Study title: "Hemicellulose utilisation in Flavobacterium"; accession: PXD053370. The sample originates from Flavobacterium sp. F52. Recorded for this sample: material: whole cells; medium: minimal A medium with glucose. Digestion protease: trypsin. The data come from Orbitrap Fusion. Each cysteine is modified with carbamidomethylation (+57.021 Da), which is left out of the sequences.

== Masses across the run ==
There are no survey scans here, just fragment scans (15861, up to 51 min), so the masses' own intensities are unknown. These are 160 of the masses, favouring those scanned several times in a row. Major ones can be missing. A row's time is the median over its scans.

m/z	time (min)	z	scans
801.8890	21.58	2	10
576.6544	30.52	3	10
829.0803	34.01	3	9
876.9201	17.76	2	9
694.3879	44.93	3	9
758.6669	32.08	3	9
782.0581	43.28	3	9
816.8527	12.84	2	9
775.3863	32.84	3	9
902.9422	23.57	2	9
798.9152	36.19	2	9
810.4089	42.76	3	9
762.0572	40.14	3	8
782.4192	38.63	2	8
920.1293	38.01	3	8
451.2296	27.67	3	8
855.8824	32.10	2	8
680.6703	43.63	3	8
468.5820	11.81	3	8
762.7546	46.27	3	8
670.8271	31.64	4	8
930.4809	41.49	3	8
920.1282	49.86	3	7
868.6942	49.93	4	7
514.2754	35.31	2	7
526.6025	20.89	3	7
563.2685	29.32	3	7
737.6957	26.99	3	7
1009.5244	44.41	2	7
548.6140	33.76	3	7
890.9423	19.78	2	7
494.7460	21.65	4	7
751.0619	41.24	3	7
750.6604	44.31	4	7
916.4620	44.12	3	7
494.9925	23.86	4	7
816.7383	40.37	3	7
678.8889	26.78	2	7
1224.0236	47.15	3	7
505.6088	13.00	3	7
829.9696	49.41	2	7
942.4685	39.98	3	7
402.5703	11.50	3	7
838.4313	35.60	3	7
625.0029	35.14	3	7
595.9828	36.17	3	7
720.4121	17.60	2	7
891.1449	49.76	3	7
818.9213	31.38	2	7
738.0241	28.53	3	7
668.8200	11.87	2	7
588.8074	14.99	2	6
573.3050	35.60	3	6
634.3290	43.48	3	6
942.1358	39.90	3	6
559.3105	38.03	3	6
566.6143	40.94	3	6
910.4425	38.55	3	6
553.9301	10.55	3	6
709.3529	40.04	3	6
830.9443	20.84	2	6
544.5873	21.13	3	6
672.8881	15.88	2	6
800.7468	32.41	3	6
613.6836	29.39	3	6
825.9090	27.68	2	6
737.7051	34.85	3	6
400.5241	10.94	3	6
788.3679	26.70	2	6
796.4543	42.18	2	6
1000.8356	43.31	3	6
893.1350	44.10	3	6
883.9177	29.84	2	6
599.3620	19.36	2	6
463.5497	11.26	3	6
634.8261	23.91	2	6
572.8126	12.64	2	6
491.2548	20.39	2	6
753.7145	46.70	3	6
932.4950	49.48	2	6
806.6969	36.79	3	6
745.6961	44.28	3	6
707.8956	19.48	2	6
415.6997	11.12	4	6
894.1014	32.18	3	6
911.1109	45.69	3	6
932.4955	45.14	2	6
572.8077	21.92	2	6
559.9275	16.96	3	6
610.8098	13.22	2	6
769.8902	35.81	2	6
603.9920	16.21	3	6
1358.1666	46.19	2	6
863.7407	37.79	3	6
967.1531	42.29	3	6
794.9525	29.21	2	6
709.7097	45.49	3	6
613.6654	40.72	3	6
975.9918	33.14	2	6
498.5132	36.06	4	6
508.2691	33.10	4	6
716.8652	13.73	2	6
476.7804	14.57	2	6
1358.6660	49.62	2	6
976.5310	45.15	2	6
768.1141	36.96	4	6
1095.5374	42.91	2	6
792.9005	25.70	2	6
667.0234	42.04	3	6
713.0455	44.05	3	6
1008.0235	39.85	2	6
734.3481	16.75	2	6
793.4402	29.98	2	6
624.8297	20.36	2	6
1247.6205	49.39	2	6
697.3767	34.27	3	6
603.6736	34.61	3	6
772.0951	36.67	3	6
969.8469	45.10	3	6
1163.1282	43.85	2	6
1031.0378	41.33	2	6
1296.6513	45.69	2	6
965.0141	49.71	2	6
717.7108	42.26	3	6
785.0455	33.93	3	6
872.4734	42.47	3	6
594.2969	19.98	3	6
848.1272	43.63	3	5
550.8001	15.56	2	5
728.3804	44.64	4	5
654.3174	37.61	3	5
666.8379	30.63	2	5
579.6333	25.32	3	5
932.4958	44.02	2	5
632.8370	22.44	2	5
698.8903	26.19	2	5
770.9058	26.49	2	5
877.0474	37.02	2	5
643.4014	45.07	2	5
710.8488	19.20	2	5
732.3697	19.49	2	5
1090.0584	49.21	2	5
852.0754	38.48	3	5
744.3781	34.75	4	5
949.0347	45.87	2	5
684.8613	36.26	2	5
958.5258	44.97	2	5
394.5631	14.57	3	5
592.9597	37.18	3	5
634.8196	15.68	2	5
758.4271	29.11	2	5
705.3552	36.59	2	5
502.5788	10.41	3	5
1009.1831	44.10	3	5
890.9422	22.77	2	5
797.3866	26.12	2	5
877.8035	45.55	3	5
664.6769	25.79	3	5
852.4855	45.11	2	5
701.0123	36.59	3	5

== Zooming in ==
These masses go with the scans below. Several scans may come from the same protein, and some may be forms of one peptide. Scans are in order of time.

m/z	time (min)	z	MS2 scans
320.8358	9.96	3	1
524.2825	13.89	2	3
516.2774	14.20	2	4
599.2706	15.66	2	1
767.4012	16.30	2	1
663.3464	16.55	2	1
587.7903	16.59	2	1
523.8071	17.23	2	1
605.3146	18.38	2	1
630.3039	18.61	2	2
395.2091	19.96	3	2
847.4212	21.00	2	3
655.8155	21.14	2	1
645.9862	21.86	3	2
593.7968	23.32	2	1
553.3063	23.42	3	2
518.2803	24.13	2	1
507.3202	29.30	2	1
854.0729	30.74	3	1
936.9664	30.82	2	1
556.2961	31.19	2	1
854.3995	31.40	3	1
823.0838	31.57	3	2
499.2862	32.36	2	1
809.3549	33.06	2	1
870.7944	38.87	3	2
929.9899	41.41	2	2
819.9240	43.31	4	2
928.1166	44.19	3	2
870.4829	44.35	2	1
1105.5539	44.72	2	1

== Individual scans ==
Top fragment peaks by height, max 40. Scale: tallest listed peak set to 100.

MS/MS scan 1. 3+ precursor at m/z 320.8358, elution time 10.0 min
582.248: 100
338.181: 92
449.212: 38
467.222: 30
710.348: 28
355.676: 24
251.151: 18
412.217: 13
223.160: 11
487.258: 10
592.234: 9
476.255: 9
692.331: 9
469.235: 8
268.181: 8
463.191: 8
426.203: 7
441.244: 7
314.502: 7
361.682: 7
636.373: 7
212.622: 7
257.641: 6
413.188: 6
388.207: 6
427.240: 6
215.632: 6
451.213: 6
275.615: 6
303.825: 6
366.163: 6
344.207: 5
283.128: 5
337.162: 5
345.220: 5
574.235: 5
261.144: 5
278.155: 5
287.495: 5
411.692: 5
Suggested sequence: HIKDEYR
Posterior probability: 0.90
Protein: Carbonic anhydrase 2 (NU08_0361, A0A444W505, Flavobacterium anhuiense)
Labelled peaks: b2 at 251.151, y2 at 338.181, y5(2+) at 355.676, y6(2+) at 412.217, y3-H2O at 449.212, y3 at 467.222, b4-H2O at 476.255, y4 at 582.248, y5-H2O at 692.331, y5 at 710.348

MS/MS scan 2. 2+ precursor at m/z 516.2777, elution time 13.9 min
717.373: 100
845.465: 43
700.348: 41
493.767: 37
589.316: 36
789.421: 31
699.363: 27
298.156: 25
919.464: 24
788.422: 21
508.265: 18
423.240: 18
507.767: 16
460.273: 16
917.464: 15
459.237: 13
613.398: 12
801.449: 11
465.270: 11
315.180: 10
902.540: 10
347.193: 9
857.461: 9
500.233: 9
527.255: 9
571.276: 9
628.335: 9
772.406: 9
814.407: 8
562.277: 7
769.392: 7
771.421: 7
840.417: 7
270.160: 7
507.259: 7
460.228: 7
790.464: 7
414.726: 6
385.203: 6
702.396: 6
Suggested sequence: WKQEIEAK
Posterior probability: 0.99
Labelled peaks: b2-NH3 at 298.156, b2 at 315.180, y3 at 347.193, y7-NH3(2+) at 414.726, y7(2+) at 423.240, y4 at 460.273, internal-QEIE at 500.233, prec-NH3(2+) at 507.767, prec-NH3(2+) M+1 at 508.265, y5 at 589.316, y6-H2O at 699.363, y6-NH3 at 700.348, y6 at 717.373, b6 at 814.407, y7 at 845.465

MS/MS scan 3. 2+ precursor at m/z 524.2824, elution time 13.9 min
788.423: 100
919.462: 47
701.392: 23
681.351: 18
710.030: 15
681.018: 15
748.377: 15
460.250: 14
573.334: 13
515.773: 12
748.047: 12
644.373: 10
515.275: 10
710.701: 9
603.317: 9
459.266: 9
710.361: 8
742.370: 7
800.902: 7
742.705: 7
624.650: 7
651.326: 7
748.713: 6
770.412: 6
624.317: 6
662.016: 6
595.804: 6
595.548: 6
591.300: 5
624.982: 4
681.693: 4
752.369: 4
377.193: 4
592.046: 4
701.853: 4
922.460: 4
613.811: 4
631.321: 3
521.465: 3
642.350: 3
Suggested sequence: KMSGAIGVER
Posterior probability: 0.99
Labelled peaks: y4 at 460.250, prec-H2O(2+) at 515.275, prec-NH3(2+) at 515.773, y5 at 573.334, y6 at 644.373, y7 at 701.392, y8-H2O at 770.412, y8 at 788.423, y9 at 919.462

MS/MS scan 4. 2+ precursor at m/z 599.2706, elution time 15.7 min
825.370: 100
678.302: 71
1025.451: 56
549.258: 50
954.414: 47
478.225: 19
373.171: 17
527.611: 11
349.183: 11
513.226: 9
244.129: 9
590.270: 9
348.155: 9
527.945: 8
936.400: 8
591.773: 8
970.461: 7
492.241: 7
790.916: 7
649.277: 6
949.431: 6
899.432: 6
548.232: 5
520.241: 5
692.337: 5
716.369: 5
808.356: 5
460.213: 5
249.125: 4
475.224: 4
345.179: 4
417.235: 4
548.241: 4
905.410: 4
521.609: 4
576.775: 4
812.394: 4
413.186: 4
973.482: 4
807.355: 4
Suggested sequence: TAAEFEAESSR
Posterior probability: 0.99
Protein: Band 7 protein (NU08_0602, A0A444W2B4, Flavobacterium anhuiense)
Labelled peaks: b3 at 244.129, a4 at 345.179, internal-AEF at 348.155, y3 at 349.183, b4 at 373.171, y7(2+) at 413.186, y4-H2O at 460.213, y4 at 478.225, a5 at 492.241, y9(2+) at 513.226, b5 at 520.241, y5 at 549.258, prec-H2O(2+) at 590.270, b6 at 649.277, y6 at 678.302, y7-H2O at 807.355, y7-NH3 at 808.356, y7 at 825.370, b9 at 936.400, y8 at 954.414, y9 at 1025.451

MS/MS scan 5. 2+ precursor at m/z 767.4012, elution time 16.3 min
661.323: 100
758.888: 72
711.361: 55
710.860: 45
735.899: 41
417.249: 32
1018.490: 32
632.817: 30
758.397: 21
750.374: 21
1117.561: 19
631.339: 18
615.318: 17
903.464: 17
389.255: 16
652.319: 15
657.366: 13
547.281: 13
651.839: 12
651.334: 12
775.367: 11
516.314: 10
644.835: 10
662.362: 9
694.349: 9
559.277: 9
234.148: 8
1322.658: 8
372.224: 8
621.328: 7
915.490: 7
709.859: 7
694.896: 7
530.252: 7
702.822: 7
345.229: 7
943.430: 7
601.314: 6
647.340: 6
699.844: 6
Suggested sequence: IVGFVDKNNQNASK
Posterior probability: 0.99
Protein: UDP-N-acetyl-alpha-D-glucosamine C6 dehydratase (pglF, A0AAC9GI87, Flavobacterium anhuiense)
Labelled peaks: y2 at 234.148, a4 at 389.255, b4 at 417.249, b5 at 516.314, y5-NH3 at 530.252, y5 at 547.281, y10(2+) at 559.277, b11(2+) at 615.318, b6 at 631.339, y11(2+) at 632.817, y12-H2O(2+) at 652.319, y6 at 661.323, b13(2+) at 694.349, y13(2+) at 710.860, y13(2+) M+1 at 711.361, prec-H2O(2+) at 758.397, prec-NH3(2+) at 758.888, y7 at 775.367, y8 at 903.464, y9 at 1018.490, y10 at 1117.561

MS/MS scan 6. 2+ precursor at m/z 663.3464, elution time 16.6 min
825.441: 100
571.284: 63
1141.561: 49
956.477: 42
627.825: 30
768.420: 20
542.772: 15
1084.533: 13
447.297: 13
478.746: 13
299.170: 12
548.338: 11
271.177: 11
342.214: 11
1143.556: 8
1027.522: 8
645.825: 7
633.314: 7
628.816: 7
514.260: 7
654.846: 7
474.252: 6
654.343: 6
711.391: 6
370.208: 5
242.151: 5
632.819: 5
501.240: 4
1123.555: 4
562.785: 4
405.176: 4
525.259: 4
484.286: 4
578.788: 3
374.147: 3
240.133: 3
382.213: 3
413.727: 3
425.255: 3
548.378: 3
Suggested sequence: ALGGAMGGYTTAKK
Posterior probability: 0.99
Protein: 2-amino-3-ketobutyrate coenzyme A ligase (kbl, A0ABY0LDL3, Flavobacterium anhuiense)
Labelled peaks: b3 at 242.151, a4 at 271.177, b4 at 299.170, a5 at 342.214, b5 at 370.208, y4 at 447.297, y9(2+) at 478.746, b6 at 501.240, y10(2+) at 514.260, y11(2+) at 542.772, y5 at 548.338, y12(2+) at 571.284, y13(2+) at 627.825, prec-H2O(2+) at 654.343, prec-H2O(2+) M+1 at 654.846, y6 at 711.391, y7 at 768.420, y8 at 825.441, y9 at 956.477, y10 at 1027.522, y11 at 1084.533, y12-H2O at 1123.555, y12 at 1141.561

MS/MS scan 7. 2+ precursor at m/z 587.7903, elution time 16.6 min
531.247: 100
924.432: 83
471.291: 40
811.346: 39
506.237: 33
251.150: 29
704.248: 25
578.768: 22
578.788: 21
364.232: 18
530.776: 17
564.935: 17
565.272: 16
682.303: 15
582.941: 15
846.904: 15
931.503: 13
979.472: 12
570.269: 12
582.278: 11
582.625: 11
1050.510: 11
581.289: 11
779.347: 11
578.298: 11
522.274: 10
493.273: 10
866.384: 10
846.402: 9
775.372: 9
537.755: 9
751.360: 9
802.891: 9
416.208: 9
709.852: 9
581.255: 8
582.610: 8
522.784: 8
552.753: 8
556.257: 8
Suggested sequence: LHIETSEMSK
Posterior probability: 0.85
Runners-up: LHIETTDMSK (0.05)
The evidence is split between these peptides.
Protein: Oxygen tolerance (SAMN02927916_1147, A0ABY0LDE5, Flavobacterium anhuiense)
Labelled peaks (first sequence): b2 at 251.150, b3 at 364.232, b4 at 493.273, y9(2+) at 531.247, prec-H2O(2+) at 578.788, y5 at 581.255, y6 at 682.303, y7 at 811.346, y8 at 924.432

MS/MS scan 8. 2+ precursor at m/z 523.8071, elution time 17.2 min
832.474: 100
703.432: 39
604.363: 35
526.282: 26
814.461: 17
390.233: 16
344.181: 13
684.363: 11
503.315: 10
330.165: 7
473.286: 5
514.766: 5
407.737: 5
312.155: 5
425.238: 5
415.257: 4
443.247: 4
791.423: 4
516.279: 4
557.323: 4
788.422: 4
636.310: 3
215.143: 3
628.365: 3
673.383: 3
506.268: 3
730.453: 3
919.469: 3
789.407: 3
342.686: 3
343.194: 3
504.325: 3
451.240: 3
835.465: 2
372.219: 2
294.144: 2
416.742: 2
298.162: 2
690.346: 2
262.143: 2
Suggested sequence: TIEVTIKDK
Posterior probability: 0.75
Runners-up: TIEVTLKDK (0.25)
Leucine and isoleucine cannot be told apart here.
Protein: a variant or close relative of DNA topoisomerase (ATP-hydrolyzing) (gyrB_1, A0AAC9CWJ5, Flavobacterium anhuiense)
Labelled peaks (first sequence): y2 at 262.143, internal-EVT-H2O at 312.155, internal-EVT at 330.165, b3 at 344.181, y3-H2O at 372.219, y3 at 390.233, y7-H2O(2+) at 407.737, y7(2+) at 416.742, b4-H2O at 425.238, b4 at 443.247, y8(2+) at 473.286, y4 at 503.315, b5-H2O at 526.282, y5 at 604.363, y6 at 703.432, y7-H2O at 814.461, y7 at 832.474

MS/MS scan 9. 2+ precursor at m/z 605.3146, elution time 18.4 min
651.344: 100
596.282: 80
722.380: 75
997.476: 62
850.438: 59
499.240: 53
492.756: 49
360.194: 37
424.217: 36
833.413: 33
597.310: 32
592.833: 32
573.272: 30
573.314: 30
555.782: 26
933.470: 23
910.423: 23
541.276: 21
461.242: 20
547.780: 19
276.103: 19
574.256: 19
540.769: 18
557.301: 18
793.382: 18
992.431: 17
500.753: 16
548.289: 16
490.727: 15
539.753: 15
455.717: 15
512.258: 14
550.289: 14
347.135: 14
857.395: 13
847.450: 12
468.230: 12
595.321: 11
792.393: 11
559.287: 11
Suggested sequence: VIM[+15.9949]QAGGIGYGK
Posterior probability: 0.99
Protein: Phosphoribosylformylglycinamidine synthase (purL, A0A444W5F8, Flavobacterium anhuiense)
Labelled peaks: internal-M[+15.9949]Q at 276.103, internal-M[+15.9949]QA at 347.135, b3 at 360.194, y4 at 424.217, y10-NH3(2+) at 490.727, y10(2+) at 499.240, b5-H2O at 541.276, y11(2+) at 555.782, b5 at 559.287, prec-CH4SO(2+) at 573.314, y7 at 651.344, y8 at 722.380, y9-NH3 at 833.413, y9 at 850.438, y10-CH4SO at 933.470, y10 at 997.476

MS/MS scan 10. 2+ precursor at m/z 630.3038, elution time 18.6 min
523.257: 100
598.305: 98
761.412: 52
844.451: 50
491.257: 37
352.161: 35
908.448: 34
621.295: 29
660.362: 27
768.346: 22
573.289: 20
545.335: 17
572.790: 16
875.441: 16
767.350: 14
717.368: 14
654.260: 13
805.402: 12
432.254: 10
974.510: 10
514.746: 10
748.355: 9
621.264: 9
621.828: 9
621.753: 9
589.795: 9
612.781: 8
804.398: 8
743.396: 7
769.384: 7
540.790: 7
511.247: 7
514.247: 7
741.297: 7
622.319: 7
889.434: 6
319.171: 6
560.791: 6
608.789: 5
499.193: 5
Suggested sequence: DVHM[+15.9949]TDLISGR
Posterior probability: 0.99
Protein: Phosphoribosylformylglycinamidine synthase (purL, A0A444W5F8, Flavobacterium anhuiense)
Labelled peaks: y3 at 319.171, b3 at 352.161, y4 at 432.254, y9-CH4SO(2+) at 491.257, b4 at 499.193, y9-H2O(2+) at 514.247, y9(2+) at 523.257, y10-CH4SO(2+) at 540.790, y5 at 545.335, y10(2+) at 572.790, y10(2+) M+1 at 573.289, prec-CH4SO(2+) at 598.305, prec-H2O(2+) at 621.295, y6 at 660.362, y7-H2O at 743.396, y7 at 761.412, y8-CH4SO at 844.451, y8 at 908.448

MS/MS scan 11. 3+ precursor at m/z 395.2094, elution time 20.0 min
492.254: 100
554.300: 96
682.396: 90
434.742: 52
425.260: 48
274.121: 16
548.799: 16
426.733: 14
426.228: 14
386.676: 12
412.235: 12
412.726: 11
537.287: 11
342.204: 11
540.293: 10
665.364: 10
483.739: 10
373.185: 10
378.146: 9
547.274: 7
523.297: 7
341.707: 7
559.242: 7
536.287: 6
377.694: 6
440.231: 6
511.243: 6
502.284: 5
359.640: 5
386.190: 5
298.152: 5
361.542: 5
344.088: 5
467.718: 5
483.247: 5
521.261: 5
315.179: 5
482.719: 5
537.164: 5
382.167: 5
Suggested sequence: SLDWKEHIR
Posterior probability: 0.99
Protein: DNA topoisomerase (ATP-hydrolyzing) (gyrB_1, A0AAC9CWJ5, Flavobacterium anhuiense)
Labelled peaks: internal-WK at 315.179, y5(2+) at 341.707, y3 at 425.260, y6-NH3(2+) at 426.228, y6-NH3(2+) M+1 at 426.733, y6(2+) at 434.742, y7-H2O(2+) at 483.247, y7-NH3(2+) at 483.739, y7(2+) at 492.254, y4-H2O at 536.287, y8-NH3(2+) at 540.293, y8(2+) at 548.799, y4 at 554.300, y5-NH3 at 665.364, y5 at 682.396

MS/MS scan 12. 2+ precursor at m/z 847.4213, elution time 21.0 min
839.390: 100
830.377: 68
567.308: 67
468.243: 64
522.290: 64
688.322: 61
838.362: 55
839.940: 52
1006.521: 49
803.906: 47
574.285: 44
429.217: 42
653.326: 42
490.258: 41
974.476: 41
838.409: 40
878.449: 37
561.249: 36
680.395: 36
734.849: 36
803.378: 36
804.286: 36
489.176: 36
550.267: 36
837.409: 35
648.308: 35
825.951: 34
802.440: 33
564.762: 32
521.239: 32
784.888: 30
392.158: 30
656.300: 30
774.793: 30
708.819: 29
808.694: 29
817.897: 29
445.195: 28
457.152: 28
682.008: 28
Suggested sequence: KTSQENPNDIVSAYK
Posterior probability: 0.90
Protein: Phosphoribosylformylglycinamidine synthase (purL, A0A444W5F8, Flavobacterium anhuiense)
Labelled peaks: y4 at 468.243, y5 at 567.308, b5 at 574.285, b12-H2O(2+) at 648.308, y6 at 680.395, b6 at 688.322, prec-H2O(2+) at 838.409, y9 at 1006.521

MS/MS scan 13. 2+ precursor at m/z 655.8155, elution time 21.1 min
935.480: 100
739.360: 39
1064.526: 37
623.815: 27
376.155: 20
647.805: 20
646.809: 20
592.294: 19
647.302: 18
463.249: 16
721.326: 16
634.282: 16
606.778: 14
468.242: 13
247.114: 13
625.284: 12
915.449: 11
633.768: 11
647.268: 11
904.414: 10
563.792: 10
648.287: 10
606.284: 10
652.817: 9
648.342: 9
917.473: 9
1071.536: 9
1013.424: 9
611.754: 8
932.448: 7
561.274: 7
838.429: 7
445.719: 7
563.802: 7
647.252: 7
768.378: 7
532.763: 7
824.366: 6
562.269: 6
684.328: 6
Suggested sequence: VM[+15.9949]EPVFESQTK
Posterior probability: 0.99
Protein: DNA topoisomerase (ATP-hydrolyzing) (gyrB_1, A0AAC9CWJ5, Flavobacterium anhuiense)
Labelled peaks: b2 at 247.114, b3 at 376.155, y4 at 463.249, y8(2+) at 468.242, y9(2+) at 532.763, y5 at 592.294, y10(2+) at 606.284, prec-CH4SO(2+) at 623.815, prec-H2O(2+) at 646.809, prec-NH3(2+) at 647.302, prec-NH3(2+) M+1 at 647.805, y6 at 739.360, y7 at 838.429, y8-H2O at 917.473, y8 at 935.480, y9 at 1064.526

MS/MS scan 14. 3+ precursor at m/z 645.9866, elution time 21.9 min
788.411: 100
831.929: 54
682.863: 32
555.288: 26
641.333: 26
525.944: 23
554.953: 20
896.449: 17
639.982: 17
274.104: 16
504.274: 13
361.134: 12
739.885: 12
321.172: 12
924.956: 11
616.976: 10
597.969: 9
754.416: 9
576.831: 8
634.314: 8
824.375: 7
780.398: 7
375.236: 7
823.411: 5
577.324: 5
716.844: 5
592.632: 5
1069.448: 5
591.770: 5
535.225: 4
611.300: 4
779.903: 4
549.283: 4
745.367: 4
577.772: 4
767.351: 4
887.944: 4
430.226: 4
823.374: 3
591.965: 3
Suggested sequence: SGESPNPDRELIHESLR
Posterior probability: 0.99
Protein: RNA polymerase primary sigma factor (sigA, A0A1G5B1B9, Flavobacterium anhuiense)
Labelled peaks: b3 at 274.104, y5(2+) at 321.172, b4 at 361.134, y3 at 375.236, y4 at 504.274, b10(2+) at 535.225, y14(3+) at 554.953, y14(3+) M+1 at 555.288, y9(2+) at 576.831, b11(2+) at 591.770, y15(3+) at 597.969, y16(3+) at 616.976, prec-H2O(3+) at 639.982, y5 at 641.333, y11(2+) at 682.863, b13(2+) at 716.844, y12(2+) at 739.885, y6 at 754.416, y13-NH3(2+) at 779.903, y13-NH3(2+) M+1 at 780.398, y13(2+) at 788.411, y14-NH3(2+) at 823.411, y14(2+) at 831.929, y15-NH3(2+) at 887.944, y15(2+) at 896.449, y16(2+) at 924.956, b10 at 1069.448

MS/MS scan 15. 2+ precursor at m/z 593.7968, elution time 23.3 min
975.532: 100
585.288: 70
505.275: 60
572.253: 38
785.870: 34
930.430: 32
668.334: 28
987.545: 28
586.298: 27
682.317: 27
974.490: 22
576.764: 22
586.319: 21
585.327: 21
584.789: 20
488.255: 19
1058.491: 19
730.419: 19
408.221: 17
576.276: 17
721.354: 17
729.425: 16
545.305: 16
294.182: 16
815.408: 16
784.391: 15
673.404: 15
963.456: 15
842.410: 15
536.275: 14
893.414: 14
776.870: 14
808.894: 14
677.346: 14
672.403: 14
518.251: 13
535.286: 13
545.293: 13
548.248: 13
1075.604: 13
Suggested sequence: KQDFYPNFK
Posterior probability: 0.99
Protein: ABC-type transport system, involved in lipoprotein release, permease component (NU08_1488, A0A444VZW1, Flavobacterium anhuiense)
Labelled peaks: y2 at 294.182, y3 at 408.221, y4-NH3 at 488.255, y4 at 505.275, prec-H2O(2+) at 584.789, prec-NH3(2+) at 585.288, y5 at 668.334, b5 at 682.317, y6 at 815.408, b7 at 893.414, y7 at 930.430, y8 at 1058.491

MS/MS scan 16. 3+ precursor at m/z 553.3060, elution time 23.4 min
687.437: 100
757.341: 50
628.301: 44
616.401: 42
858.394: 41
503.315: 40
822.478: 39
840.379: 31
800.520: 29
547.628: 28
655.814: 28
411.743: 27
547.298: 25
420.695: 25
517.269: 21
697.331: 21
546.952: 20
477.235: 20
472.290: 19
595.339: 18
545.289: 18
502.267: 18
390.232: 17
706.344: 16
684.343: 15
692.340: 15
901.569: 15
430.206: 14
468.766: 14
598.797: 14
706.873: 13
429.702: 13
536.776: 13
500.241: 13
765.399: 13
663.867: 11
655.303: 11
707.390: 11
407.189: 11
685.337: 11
Suggested sequence: KGENAQETLALIKDK
Posterior probability: 0.99
Labelled peaks: y3 at 390.232, b8-H2O(2+) at 420.695, b8(2+) at 429.702, b8(2+) M+1 at 430.206, b9-H2O(2+) at 477.235, b5 at 500.241, y4 at 503.315, prec-H2O(3+) at 547.298, prec-NH3(3+) at 547.628, y5 at 616.401, b6 at 628.301, y12-NH3(2+) at 663.867, y6 at 687.437, b7 at 757.341, y14(2+) at 765.399, y7 at 800.520, b8-H2O at 840.379, b8 at 858.394, y8 at 901.569

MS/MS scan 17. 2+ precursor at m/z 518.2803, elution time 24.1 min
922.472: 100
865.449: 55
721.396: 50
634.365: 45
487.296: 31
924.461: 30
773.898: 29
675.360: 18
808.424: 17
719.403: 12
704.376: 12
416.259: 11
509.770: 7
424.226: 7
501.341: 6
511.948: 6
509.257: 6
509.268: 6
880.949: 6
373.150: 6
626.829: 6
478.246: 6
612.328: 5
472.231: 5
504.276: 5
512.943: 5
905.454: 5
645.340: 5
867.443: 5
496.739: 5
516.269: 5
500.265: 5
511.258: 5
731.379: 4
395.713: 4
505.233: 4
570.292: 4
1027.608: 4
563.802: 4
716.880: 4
Suggested sequence: LGGSSFAQIR
Posterior probability: 0.99
Protein: Phosphoribosylformylglycinamidine synthase (purL, A0A444W5F8, Flavobacterium anhuiense)
Labelled peaks: y7-H2O(2+) at 395.713, y3 at 416.259, y8-H2O(2+) at 424.226, y4 at 487.296, prec-NH3(2+) at 509.770, y5 at 634.365, y6-NH3 at 704.376, y6 at 721.396, y7 at 808.424, y8 at 865.449, y9 at 922.472

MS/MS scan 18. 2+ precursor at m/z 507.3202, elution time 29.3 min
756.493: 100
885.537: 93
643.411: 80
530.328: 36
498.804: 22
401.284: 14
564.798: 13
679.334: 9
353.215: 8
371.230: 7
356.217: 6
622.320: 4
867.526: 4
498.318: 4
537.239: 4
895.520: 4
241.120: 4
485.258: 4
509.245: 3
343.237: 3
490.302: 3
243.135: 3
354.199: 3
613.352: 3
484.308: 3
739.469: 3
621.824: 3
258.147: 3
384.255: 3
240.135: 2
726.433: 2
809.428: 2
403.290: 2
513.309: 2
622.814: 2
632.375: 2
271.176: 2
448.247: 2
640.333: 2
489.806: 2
Suggested sequence: KEIIELLR
Posterior probability: 0.50
Runners-up: KEIIEILR (0.50)
Leucine and isoleucine cannot be told apart here.
Protein: 2-amino-3-ketobutyrate coenzyme A ligase (kbl, A0ABY0LDL3, Flavobacterium anhuiense)
Labelled peaks (first sequence): b2-H2O at 240.135, b2-NH3 at 241.120, internal-EI at 243.135, b2 at 258.147, y2-NH3 at 271.176, b3-H2O at 353.215, b3-NH3 at 354.199, internal-EII at 356.217, b3 at 371.230, y3-NH3 at 384.255, y3 at 401.284, b4 at 484.308, internal-EIIE at 485.258, prec-H2O(2+) at 498.318, prec-NH3(2+) at 498.804, y4 at 530.328, b5 at 613.352, y5 at 643.411, b6 at 726.433, y6-NH3 at 739.469, y6 at 756.493, y7-H2O at 867.526, y7 at 885.537

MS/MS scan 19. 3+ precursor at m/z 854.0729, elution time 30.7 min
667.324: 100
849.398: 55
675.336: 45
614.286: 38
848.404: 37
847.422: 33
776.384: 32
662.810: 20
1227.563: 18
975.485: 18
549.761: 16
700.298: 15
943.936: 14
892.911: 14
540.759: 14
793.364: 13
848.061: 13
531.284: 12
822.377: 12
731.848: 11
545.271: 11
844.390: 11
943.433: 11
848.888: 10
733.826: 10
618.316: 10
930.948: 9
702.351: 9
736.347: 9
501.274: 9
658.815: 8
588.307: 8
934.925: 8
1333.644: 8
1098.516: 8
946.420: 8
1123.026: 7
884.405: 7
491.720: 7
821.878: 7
Suggested sequence: AETHNFPTTVEPFNGAATGSGGEIR
Posterior probability: 0.99
Protein: Phosphoribosylformylglycinamidine synthase (purL, A0A444W5F8, Flavobacterium anhuiense)
Labelled peaks: b9-NH3(2+) at 491.720, y5 at 531.284, b10-H2O(2+) at 540.759, y12(2+) at 545.271, b10(2+) at 549.761, b11(2+) at 614.286, y6 at 618.316, y14-NH3(2+) at 658.815, b12(2+) at 662.810, y14(2+) at 667.324, y7 at 675.336, b6 at 700.298, y15(2+) at 731.848, b13(2+) at 736.347, y8 at 776.384, b14(2+) at 793.364, b15(2+) at 821.878, b15(2+) M+1 at 822.377, y9 at 847.422, prec-H2O(3+) at 848.061, prec-NH3(3+) at 848.404, b16-NH3(2+) at 848.888, b17-NH3(2+) at 884.405, b17(2+) at 892.911, y19(2+) at 930.948, b18-NH3(2+) at 934.925, b18(2+) at 943.433, b18(2+) M+1 at 943.936, y11 at 975.485, b10 at 1098.516, b11 at 1227.563, y14 at 1333.644

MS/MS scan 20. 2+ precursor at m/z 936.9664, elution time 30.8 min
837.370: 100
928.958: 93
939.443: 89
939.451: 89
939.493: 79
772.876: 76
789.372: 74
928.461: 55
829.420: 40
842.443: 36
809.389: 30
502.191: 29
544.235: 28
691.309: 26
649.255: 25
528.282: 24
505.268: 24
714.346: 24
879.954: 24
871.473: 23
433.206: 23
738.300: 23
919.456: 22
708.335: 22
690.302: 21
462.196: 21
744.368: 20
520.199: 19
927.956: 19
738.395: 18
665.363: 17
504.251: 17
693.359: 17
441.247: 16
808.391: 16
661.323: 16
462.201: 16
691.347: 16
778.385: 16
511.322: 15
Suggested sequence: NTIGNETSTIKDASFFK
Posterior probability: 0.85
Runners-up: NTIGNETSTIKDSAFFK (0.15)
The evidence is split between these peptides.
Protein: Phosphoribosylformylglycinamidine synthase (purL, A0A444W5F8, Flavobacterium anhuiense)
Labelled peaks (first sequence): y3 at 441.247, y4 at 528.282, b14-NH3(2+) at 708.335, y6 at 714.346, y13(2+) at 744.368, y14(2+) at 772.876, y15(2+) at 829.420, y7 at 842.443, y16(2+) at 879.954, prec-H2O(2+) at 927.956, prec-NH3(2+) at 928.461, prec-NH3(2+) M+1 at 928.958

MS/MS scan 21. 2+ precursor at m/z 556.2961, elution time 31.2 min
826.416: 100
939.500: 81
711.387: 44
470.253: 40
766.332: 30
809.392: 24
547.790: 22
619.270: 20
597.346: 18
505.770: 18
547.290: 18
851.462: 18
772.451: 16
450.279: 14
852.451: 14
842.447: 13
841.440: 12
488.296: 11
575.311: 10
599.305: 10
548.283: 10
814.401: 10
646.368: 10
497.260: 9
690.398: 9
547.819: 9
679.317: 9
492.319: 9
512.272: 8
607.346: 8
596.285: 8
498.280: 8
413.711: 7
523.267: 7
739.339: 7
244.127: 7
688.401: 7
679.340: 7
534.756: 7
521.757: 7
Suggested sequence: TALDNFFKR
Posterior probability: 0.99
Protein: Phosphoribosylformylglycinamidine synthase (purL, A0A444W5F8, Flavobacterium anhuiense)
Labelled peaks: y6(2+) at 413.711, y3 at 450.279, y7(2+) at 470.253, y8-NH3(2+) at 497.260, y8(2+) at 505.770, prec-H2O(2+) at 547.290, prec-H2O(2+) M+1 at 547.790, y4 at 597.346, y5 at 711.387, y6 at 826.416, y7 at 939.500

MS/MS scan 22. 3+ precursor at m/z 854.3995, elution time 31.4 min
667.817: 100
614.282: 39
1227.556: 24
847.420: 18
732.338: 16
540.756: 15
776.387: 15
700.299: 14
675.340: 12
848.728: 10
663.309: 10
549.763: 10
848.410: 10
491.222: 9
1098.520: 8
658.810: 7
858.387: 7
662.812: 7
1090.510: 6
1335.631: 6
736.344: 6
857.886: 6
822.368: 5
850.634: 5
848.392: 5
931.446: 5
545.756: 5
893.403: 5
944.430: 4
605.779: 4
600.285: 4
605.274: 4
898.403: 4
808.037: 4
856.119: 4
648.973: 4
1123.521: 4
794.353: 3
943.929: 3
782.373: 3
Compared with scan 19, the neutral mass is about 0.98 Da heavier. The peaks in common include that scan's b10(2+), b11, b11(2+), b12(2+), b13(2+), y7, y8 and y9. Moved by the same mass, divided by the ion's charge: scan 19's b15(2+) to 822.368, b17(2+) to 893.403, b18(2+) to 943.929, y12(2+) to 545.756, y14(2+) to 667.817.
Suggested sequence: AETHNFPTTVEPFN[+0.9840]GAATGSGGEIR
Posterior probability: 0.85
Runners-up: none of these (0.15)
Protein: Phosphoribosylformylglycinamidine synthase (purL, A0A444W5F8, Flavobacterium anhuiense)
Labelled peaks: b9-H2O(2+) at 491.222, b10-H2O(2+) at 540.756, y12(2+) at 545.756, b10(2+) at 549.763, b11-H2O(2+) at 605.274, b11-H2O(2+) M+1 at 605.779, b11(2+) at 614.282, y14-H2O(2+) at 658.810, b12(2+) at 662.812, b12(2+) M+1 at 663.309, y14(2+) at 667.817, y7 at 675.340, b6 at 700.299, y15(2+) at 732.338, b13(2+) at 736.344, y8 at 776.387, b15(2+) at 822.368, y9 at 847.420, prec-H2O(3+) at 848.392, prec-NH3(3+) at 848.728, b16(2+) at 857.886, b16(2+) M+1 at 858.387, b17(2+) at 893.403, b8 at 898.403, y19(2+) at 931.446, b18(2+) at 943.929, b18(2+) M+1 at 944.430, y12 at 1090.510, b10 at 1098.520, b11 at 1227.556

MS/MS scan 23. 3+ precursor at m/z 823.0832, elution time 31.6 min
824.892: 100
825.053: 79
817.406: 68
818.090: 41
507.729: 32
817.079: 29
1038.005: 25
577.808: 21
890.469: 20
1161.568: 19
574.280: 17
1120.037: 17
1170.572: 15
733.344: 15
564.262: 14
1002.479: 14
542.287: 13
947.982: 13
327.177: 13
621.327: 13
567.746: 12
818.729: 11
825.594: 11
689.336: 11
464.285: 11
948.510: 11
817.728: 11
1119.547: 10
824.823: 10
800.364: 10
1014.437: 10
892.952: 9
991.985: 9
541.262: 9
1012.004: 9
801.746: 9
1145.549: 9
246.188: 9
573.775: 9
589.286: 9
Suggested sequence: KTSQENPNDIVSAYKDNVAFVK
Posterior probability: 0.99
Protein: Phosphoribosylformylglycinamidine synthase (purL, A0A444W5F8, Flavobacterium anhuiense)
Labelled peaks: y4 at 464.285, b9(2+) at 507.729, y9(2+) at 542.287, b10(2+) at 564.262, b5 at 574.280, y10(2+) at 577.808, y11(2+) at 621.327, prec-H2O(3+) at 817.079, prec-NH3(3+) at 817.406, y16(2+) at 890.469, b18(2+) at 1002.479, y18(2+) at 1012.004, b9 at 1014.437, b19(2+) at 1038.005, y20(2+) at 1119.547, y21-NH3(2+) at 1161.568

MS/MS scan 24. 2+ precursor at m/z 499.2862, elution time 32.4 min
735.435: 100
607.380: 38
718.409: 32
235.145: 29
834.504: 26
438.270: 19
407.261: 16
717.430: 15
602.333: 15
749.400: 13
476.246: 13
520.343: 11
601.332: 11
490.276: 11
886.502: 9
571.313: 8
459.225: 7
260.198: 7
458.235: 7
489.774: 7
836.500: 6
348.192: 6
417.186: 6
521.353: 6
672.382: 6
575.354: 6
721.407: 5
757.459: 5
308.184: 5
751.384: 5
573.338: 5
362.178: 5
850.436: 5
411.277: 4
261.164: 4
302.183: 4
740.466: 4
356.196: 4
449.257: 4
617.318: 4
Suggested sequence: YVQSLFLK
Posterior probability: 0.99
Protein: UDP-N-acetyl-alpha-D-glucosamine C6 dehydratase (pglF, A0AAC9GI87, Flavobacterium anhuiense)
Labelled peaks: a2 at 235.145, y2 at 260.198, internal-SLF at 348.192, y3 at 407.261, internal-QSLF at 476.246, prec-H2O(2+) at 490.276, y4 at 520.343, y5 at 607.380, y6-H2O at 717.430, y6-NH3 at 718.409, y6 at 735.435, y7 at 834.504

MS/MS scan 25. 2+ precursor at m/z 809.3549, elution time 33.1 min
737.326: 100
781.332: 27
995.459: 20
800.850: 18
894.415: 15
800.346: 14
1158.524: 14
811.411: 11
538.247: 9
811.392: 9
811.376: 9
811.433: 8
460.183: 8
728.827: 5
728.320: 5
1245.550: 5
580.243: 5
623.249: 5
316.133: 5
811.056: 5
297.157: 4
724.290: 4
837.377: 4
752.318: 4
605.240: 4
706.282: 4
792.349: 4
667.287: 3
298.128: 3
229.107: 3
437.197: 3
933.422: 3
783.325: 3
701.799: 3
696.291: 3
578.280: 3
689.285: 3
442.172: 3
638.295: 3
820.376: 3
Suggested sequence: GSPMSYTINETMMR
Posterior probability: 0.99
Protein: Peptidase M1 membrane alanine aminopeptidase domain-containing protein (SAMN02927916_4467, A0ABY0M6K5, Flavobacterium anhuiense)
Labelled peaks: internal-SPM at 316.133, y3 at 437.197, b5-H2O at 442.172, b5 at 460.183, y4 at 538.247, internal-PMSYT at 580.243, b6-H2O at 605.240, b6 at 623.249, y5 at 667.287, b7-H2O at 706.282, b7 at 724.290, y12-H2O(2+) at 728.320, y12-H2O(2+) M+1 at 728.827, y12(2+) at 737.326, y6 at 781.332, prec-H2O(2+) at 800.346, prec-NH3(2+) at 800.850, b8 at 837.377, y7 at 894.415, b9-H2O at 933.422, y8 at 995.459, y9 at 1158.524, y10 at 1245.550

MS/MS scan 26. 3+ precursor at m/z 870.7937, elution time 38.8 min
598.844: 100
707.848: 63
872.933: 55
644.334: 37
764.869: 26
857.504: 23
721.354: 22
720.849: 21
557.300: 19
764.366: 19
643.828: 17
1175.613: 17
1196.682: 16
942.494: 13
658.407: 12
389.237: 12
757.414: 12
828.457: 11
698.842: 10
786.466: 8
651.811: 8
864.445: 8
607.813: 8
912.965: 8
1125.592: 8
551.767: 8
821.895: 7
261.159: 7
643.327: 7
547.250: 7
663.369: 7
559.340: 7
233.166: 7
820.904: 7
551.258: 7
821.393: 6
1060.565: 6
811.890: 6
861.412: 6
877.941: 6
Suggested sequence: IFTEQNRPDLAEPELAQVAVIEK
Posterior probability: 0.99
Protein: Yqey-like protein (BB050_00801, A0AAC9CZZ6, Flavobacterium anhuiense)
Labelled peaks: a2 at 233.166, b2 at 261.159, y3 at 389.237, y5 at 559.340, y11(2+) at 598.844, b10(2+) at 607.813, b11(2+) at 643.327, y6 at 658.407, y12(2+) at 663.369, b12-H2O(2+) at 698.842, b12(2+) at 707.848, y7 at 786.466, b14-H2O(2+) at 811.890, b14(2+) at 820.904, y8 at 857.504, b16(2+) at 912.965, y19(2+) at 1060.565, y21(2+) at 1175.613, y11 at 1196.682

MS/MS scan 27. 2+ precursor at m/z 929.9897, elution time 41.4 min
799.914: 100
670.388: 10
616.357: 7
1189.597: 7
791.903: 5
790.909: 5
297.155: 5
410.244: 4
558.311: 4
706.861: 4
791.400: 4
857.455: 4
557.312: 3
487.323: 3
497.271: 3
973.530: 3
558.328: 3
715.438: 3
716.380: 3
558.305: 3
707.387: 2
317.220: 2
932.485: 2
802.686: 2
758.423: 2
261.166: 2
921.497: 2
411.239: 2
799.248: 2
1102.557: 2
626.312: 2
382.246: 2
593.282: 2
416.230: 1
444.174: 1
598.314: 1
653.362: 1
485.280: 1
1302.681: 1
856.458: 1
Suggested sequence: FLPAQLSEEEVEAVVAK
Posterior probability: 0.99
Protein: Yqey-like protein (BB050_00801, A0AAC9CZZ6, Flavobacterium anhuiense)
Labelled peaks: internal-PAQ at 297.155, y3 at 317.220, b4-H2O at 411.239, y5 at 487.323, internal-PAQLS at 497.271, b5 at 557.312, y6 at 616.357, internal-PAQLSE at 626.312, b6-NH3 at 653.362, b6 at 670.388, y13-H2O(2+) at 706.861, y7 at 715.438, y15-H2O(2+) at 790.909, y15-NH3(2+) at 791.400, y15-NH3(2+) M+1 at 791.903, y15(2+) at 799.914, y16(2+) at 856.458, prec-NH3(2+) at 921.497, y9 at 973.530, y10 at 1102.557, y11 at 1189.597, y12 at 1302.681

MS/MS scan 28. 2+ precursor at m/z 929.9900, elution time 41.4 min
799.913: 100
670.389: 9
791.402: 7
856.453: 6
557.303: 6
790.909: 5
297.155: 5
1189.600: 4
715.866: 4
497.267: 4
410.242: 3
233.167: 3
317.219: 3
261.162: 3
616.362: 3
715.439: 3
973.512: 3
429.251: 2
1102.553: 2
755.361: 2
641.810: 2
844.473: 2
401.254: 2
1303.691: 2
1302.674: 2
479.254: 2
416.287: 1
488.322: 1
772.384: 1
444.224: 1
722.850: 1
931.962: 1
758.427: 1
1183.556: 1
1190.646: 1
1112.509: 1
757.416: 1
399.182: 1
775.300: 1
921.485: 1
The same precursor as scan 27 and at about the same time. The peaks in common include that scan's y6, y7, y9, y10, y11, y12, y15(2+) and y16(2+).
Suggested sequence: FLPAQLSEEEVEAVVAK
Posterior probability: 0.99
Protein: Yqey-like protein (BB050_00801, A0AAC9CZZ6, Flavobacterium anhuiense)
Labelled peaks: a2 at 233.167, b2 at 261.162, internal-PAQ at 297.155, y3 at 317.219, a4 at 401.254, y4 at 416.287, b4 at 429.251, internal-PAQLS at 497.267, b5 at 557.303, y6 at 616.362, b6 at 670.389, y7 at 715.439, y13(2+) at 715.866, b7 at 757.416, y15-H2O(2+) at 790.909, y15-NH3(2+) at 791.402, y15(2+) at 799.913, y8 at 844.473, y16(2+) at 856.453, prec-NH3(2+) at 921.485, y9 at 973.512, y10 at 1102.553, y11 at 1189.600, y12 at 1302.674

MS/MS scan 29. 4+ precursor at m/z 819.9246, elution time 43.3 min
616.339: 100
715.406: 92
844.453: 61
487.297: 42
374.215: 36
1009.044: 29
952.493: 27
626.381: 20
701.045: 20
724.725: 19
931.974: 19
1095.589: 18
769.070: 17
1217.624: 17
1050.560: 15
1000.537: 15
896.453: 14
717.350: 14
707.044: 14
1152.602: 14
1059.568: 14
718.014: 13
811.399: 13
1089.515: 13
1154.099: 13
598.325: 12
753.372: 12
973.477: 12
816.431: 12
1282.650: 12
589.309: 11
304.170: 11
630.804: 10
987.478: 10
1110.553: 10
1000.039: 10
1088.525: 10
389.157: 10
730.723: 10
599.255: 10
Suggested sequence: ETASLDKYLQEIGKVDLITADEEVELAQR
Posterior probability: 0.90
Protein: RNA polymerase primary sigma factor (sigA, A0A1G5B1B9, Flavobacterium anhuiense)
Labelled peaks: y3 at 374.215, y4 at 487.297, y5-H2O at 598.325, y5 at 616.339, y11(2+) at 630.804, y6 at 715.406, y7 at 844.453, b17(2+) at 952.493, y8 at 973.477, y18(2+) at 1000.039, b18-NH3(2+) at 1000.537, b18(2+) at 1009.044, b19-H2O(2+) at 1050.560, b19(2+) at 1059.568, y9 at 1088.525, b21(2+) at 1152.602

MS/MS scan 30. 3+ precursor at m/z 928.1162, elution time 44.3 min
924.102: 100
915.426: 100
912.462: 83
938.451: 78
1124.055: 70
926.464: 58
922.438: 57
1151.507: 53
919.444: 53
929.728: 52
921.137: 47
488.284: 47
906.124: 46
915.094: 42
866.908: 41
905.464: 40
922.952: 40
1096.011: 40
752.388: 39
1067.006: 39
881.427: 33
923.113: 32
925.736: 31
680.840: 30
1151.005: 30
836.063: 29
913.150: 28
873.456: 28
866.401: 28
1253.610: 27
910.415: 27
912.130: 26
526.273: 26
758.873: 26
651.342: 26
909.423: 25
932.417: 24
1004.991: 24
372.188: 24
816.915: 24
Suggested sequence: LYFGLGDQHPMTLEEIGETFDLTR
Posterior probability: 0.90
Protein: RNA polymerase primary sigma factor (sigA, A0A1G5B1B9, Flavobacterium anhuiense)
Labelled peaks: y9(2+) at 526.273, b6 at 651.342, y6 at 752.388, y22(3+) at 836.063, b15(2+) at 866.401, b15(2+) M+1 at 866.908, y7 at 881.427, prec-NH3(3+) at 922.438, b16(2+) at 922.952, y8 at 938.451, y22(2+) at 1253.610

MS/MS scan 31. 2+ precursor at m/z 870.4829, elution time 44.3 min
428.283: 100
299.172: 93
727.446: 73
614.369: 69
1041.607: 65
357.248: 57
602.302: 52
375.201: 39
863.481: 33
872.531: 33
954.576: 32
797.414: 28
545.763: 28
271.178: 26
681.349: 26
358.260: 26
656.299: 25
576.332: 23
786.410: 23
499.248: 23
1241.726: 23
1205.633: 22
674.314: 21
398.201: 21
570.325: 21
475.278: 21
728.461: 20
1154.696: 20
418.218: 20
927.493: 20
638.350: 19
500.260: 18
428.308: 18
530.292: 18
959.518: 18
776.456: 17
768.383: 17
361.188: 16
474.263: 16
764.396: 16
Suggested sequence: NAIAESLSNIIWAPIK
Posterior probability: 0.99
Protein: Phosphoribosylformylglycinamidine synthase (purL, A0A444W5F8, Flavobacterium anhuiense)
Labelled peaks: a3 at 271.178, b3 at 299.172, y3 at 357.248, y4 at 428.283, b5 at 499.248, y5 at 614.369, b7-H2O at 681.349, y6 at 727.446, b8-H2O at 768.383, b8 at 786.410, y8 at 954.576, y9 at 1041.607, y10 at 1154.696, y11 at 1241.726
Probably mixed in: QLMSDVPYGVLLSGGLDSSITSAVAK/3 at m/z 870.12, with y6 at 576.332, b6 at 674.314, y9 at 863.481, y13 at 1205.633

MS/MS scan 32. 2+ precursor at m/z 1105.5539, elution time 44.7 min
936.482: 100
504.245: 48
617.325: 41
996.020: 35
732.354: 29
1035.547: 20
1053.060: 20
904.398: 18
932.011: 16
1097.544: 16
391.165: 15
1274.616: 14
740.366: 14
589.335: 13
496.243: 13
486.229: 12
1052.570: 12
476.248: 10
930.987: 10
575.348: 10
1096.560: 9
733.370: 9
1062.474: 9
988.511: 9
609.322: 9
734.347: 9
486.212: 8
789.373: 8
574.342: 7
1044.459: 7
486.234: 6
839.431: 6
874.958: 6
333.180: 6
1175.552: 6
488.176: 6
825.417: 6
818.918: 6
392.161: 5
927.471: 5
Suggested sequence: AGFDIIDGDSAIVPVMLYDAK
Posterior probability: 0.99
Protein: 2-amino-3-ketobutyrate coenzyme A ligase (kbl, A0ABY0LDL3, Flavobacterium anhuiense)
Labelled peaks: y3 at 333.180, b4 at 391.165, a5 at 476.248, b5-H2O at 486.234, y4 at 496.243, b5 at 504.245, a6 at 589.335, y5 at 609.322, b6 at 617.325, b7 at 732.354, y6 at 740.366, b8 at 789.373, y7 at 839.431, b9 at 904.398, y8 at 936.482, y9 at 1035.547, b11-H2O at 1044.459, b11 at 1062.474, prec-H2O(2+) at 1096.560, b12 at 1175.552, b13 at 1274.616

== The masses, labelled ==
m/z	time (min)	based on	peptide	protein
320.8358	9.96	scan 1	HIKDEYR	Carbonic anhydrase 2 (A0A444W505)
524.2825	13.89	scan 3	KMSGAIGVER	-
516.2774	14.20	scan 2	WKQEIEAK	-
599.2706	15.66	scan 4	TAAEFEAESSR	Band 7 protein (A0A444W2B4)
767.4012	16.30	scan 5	IVGFVDKNNQNASK	pglF
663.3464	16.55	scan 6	ALGGAMGGYTTAKK	kbl
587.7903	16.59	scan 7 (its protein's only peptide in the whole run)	LHIETSEMSK	Oxygen tolerance (A0ABY0LDE5) (rests on one peptide)
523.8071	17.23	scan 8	TIEVTIKDK (I or L uncertain)	a variant or close relative of DNA topoisomerase (ATP-hydrolyzing) (A0AAC9CWJ5)
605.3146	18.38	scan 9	VIM[+15.9949]QAGGIGYGK	purL
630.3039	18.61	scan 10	DVHM[+15.9949]TDLISGR	purL
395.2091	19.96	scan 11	SLDWKEHIR	DNA topoisomerase (ATP-hydrolyzing) (A0AAC9CWJ5)
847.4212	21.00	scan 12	KTSQENPNDIVSAYK	purL
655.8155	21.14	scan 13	VM[+15.9949]EPVFESQTK	DNA topoisomerase (ATP-hydrolyzing) (A0AAC9CWJ5)
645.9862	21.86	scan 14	SGESPNPDRELIHESLR	sigA
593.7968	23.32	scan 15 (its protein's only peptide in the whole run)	KQDFYPNFK	ABC-type transport system, involved in lipoprotein release, permease component (A0A444VZW1) (rests on one peptide)
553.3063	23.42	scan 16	KGENAQETLALIKDK	-
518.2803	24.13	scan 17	LGGSSFAQIR	purL
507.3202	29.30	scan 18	KEIIELLR (I or L uncertain)	kbl
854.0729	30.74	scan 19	AETHNFPTTVEPFNGAATGSGGEIR	purL
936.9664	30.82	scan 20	NTIGNETSTIKDASFFK	purL
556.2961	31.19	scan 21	TALDNFFKR	purL
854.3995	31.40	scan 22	AETHNFPTTVEPFN[+0.9840]GAATGSGGEIR	purL
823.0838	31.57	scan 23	KTSQENPNDIVSAYKDNVAFVK	purL
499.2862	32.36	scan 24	YVQSLFLK	pglF
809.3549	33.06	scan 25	GSPMSYTINETMMR	Peptidase M1 membrane alanine aminopeptidase domain-containing protein (A0ABY0M6K5)
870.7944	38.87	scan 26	IFTEQNRPDLAEPELAQVAVIEK	Yqey-like protein (A0AAC9CZZ6)
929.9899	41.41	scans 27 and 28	FLPAQLSEEEVEAVVAK	Yqey-like protein (A0AAC9CZZ6)
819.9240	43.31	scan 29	ETASLDKYLQEIGKVDLITADEEVELAQR	sigA
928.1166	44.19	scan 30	LYFGLGDQHPMTLEEIGETFDLTR	sigA
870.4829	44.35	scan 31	NAIAESLSNIIWAPIK	purL
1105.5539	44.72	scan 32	AGFDIIDGDSAIVPVMLYDAK	kbl

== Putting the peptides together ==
- Scans 5 and 24: 2 peptides of UDP-N-acetyl-alpha-D-glucosamine C6 dehydratase (pglF, A0AAC9GI87, Flavobacterium anhuiense). These scans cover residues 200-213 and 457-464 of its 655 residues.
- Scans 6, 18 and 32: 3 peptides of 2-amino-3-ketobutyrate coenzyme A ligase (kbl, A0ABY0LDL3, Flavobacterium anhuiense). These scans cover residues 245-265 and 316-336 of its 397 residues.
- Scans 8, 11 and 13: 3 peptides of DNA topoisomerase (ATP-hydrolyzing) (gyrB_1, A0AAC9CWJ5, Flavobacterium anhuiense) or of its close relatives.
- Scans 9, 10, 12, 17, 19, 20, 21, 22, 23 and 31: 9 peptides of Phosphoribosylformylglycinamidine synthase (purL, A0A444W5F8, Flavobacterium anhuiense). These scans cover residues 194-215, 246-270, 359-370, 660-675, 780-806, 1000-1010 and 1049-1057 of its 1217 residues.
- Scans 14, 29 and 30: 3 peptides of RNA polymerase primary sigma factor (sigA, A0A1G5B1B9, Flavobacterium anhuiense). These scans cover residues 14-42, 200-216 and 236-259 of its 287 residues.
- Scans 26, 27 and 28: 2 peptides of Yqey-like protein (BB050_00801, A0AAC9CZZ6, Flavobacterium anhuiense). These scans cover residues 68-107 of its 149 residues.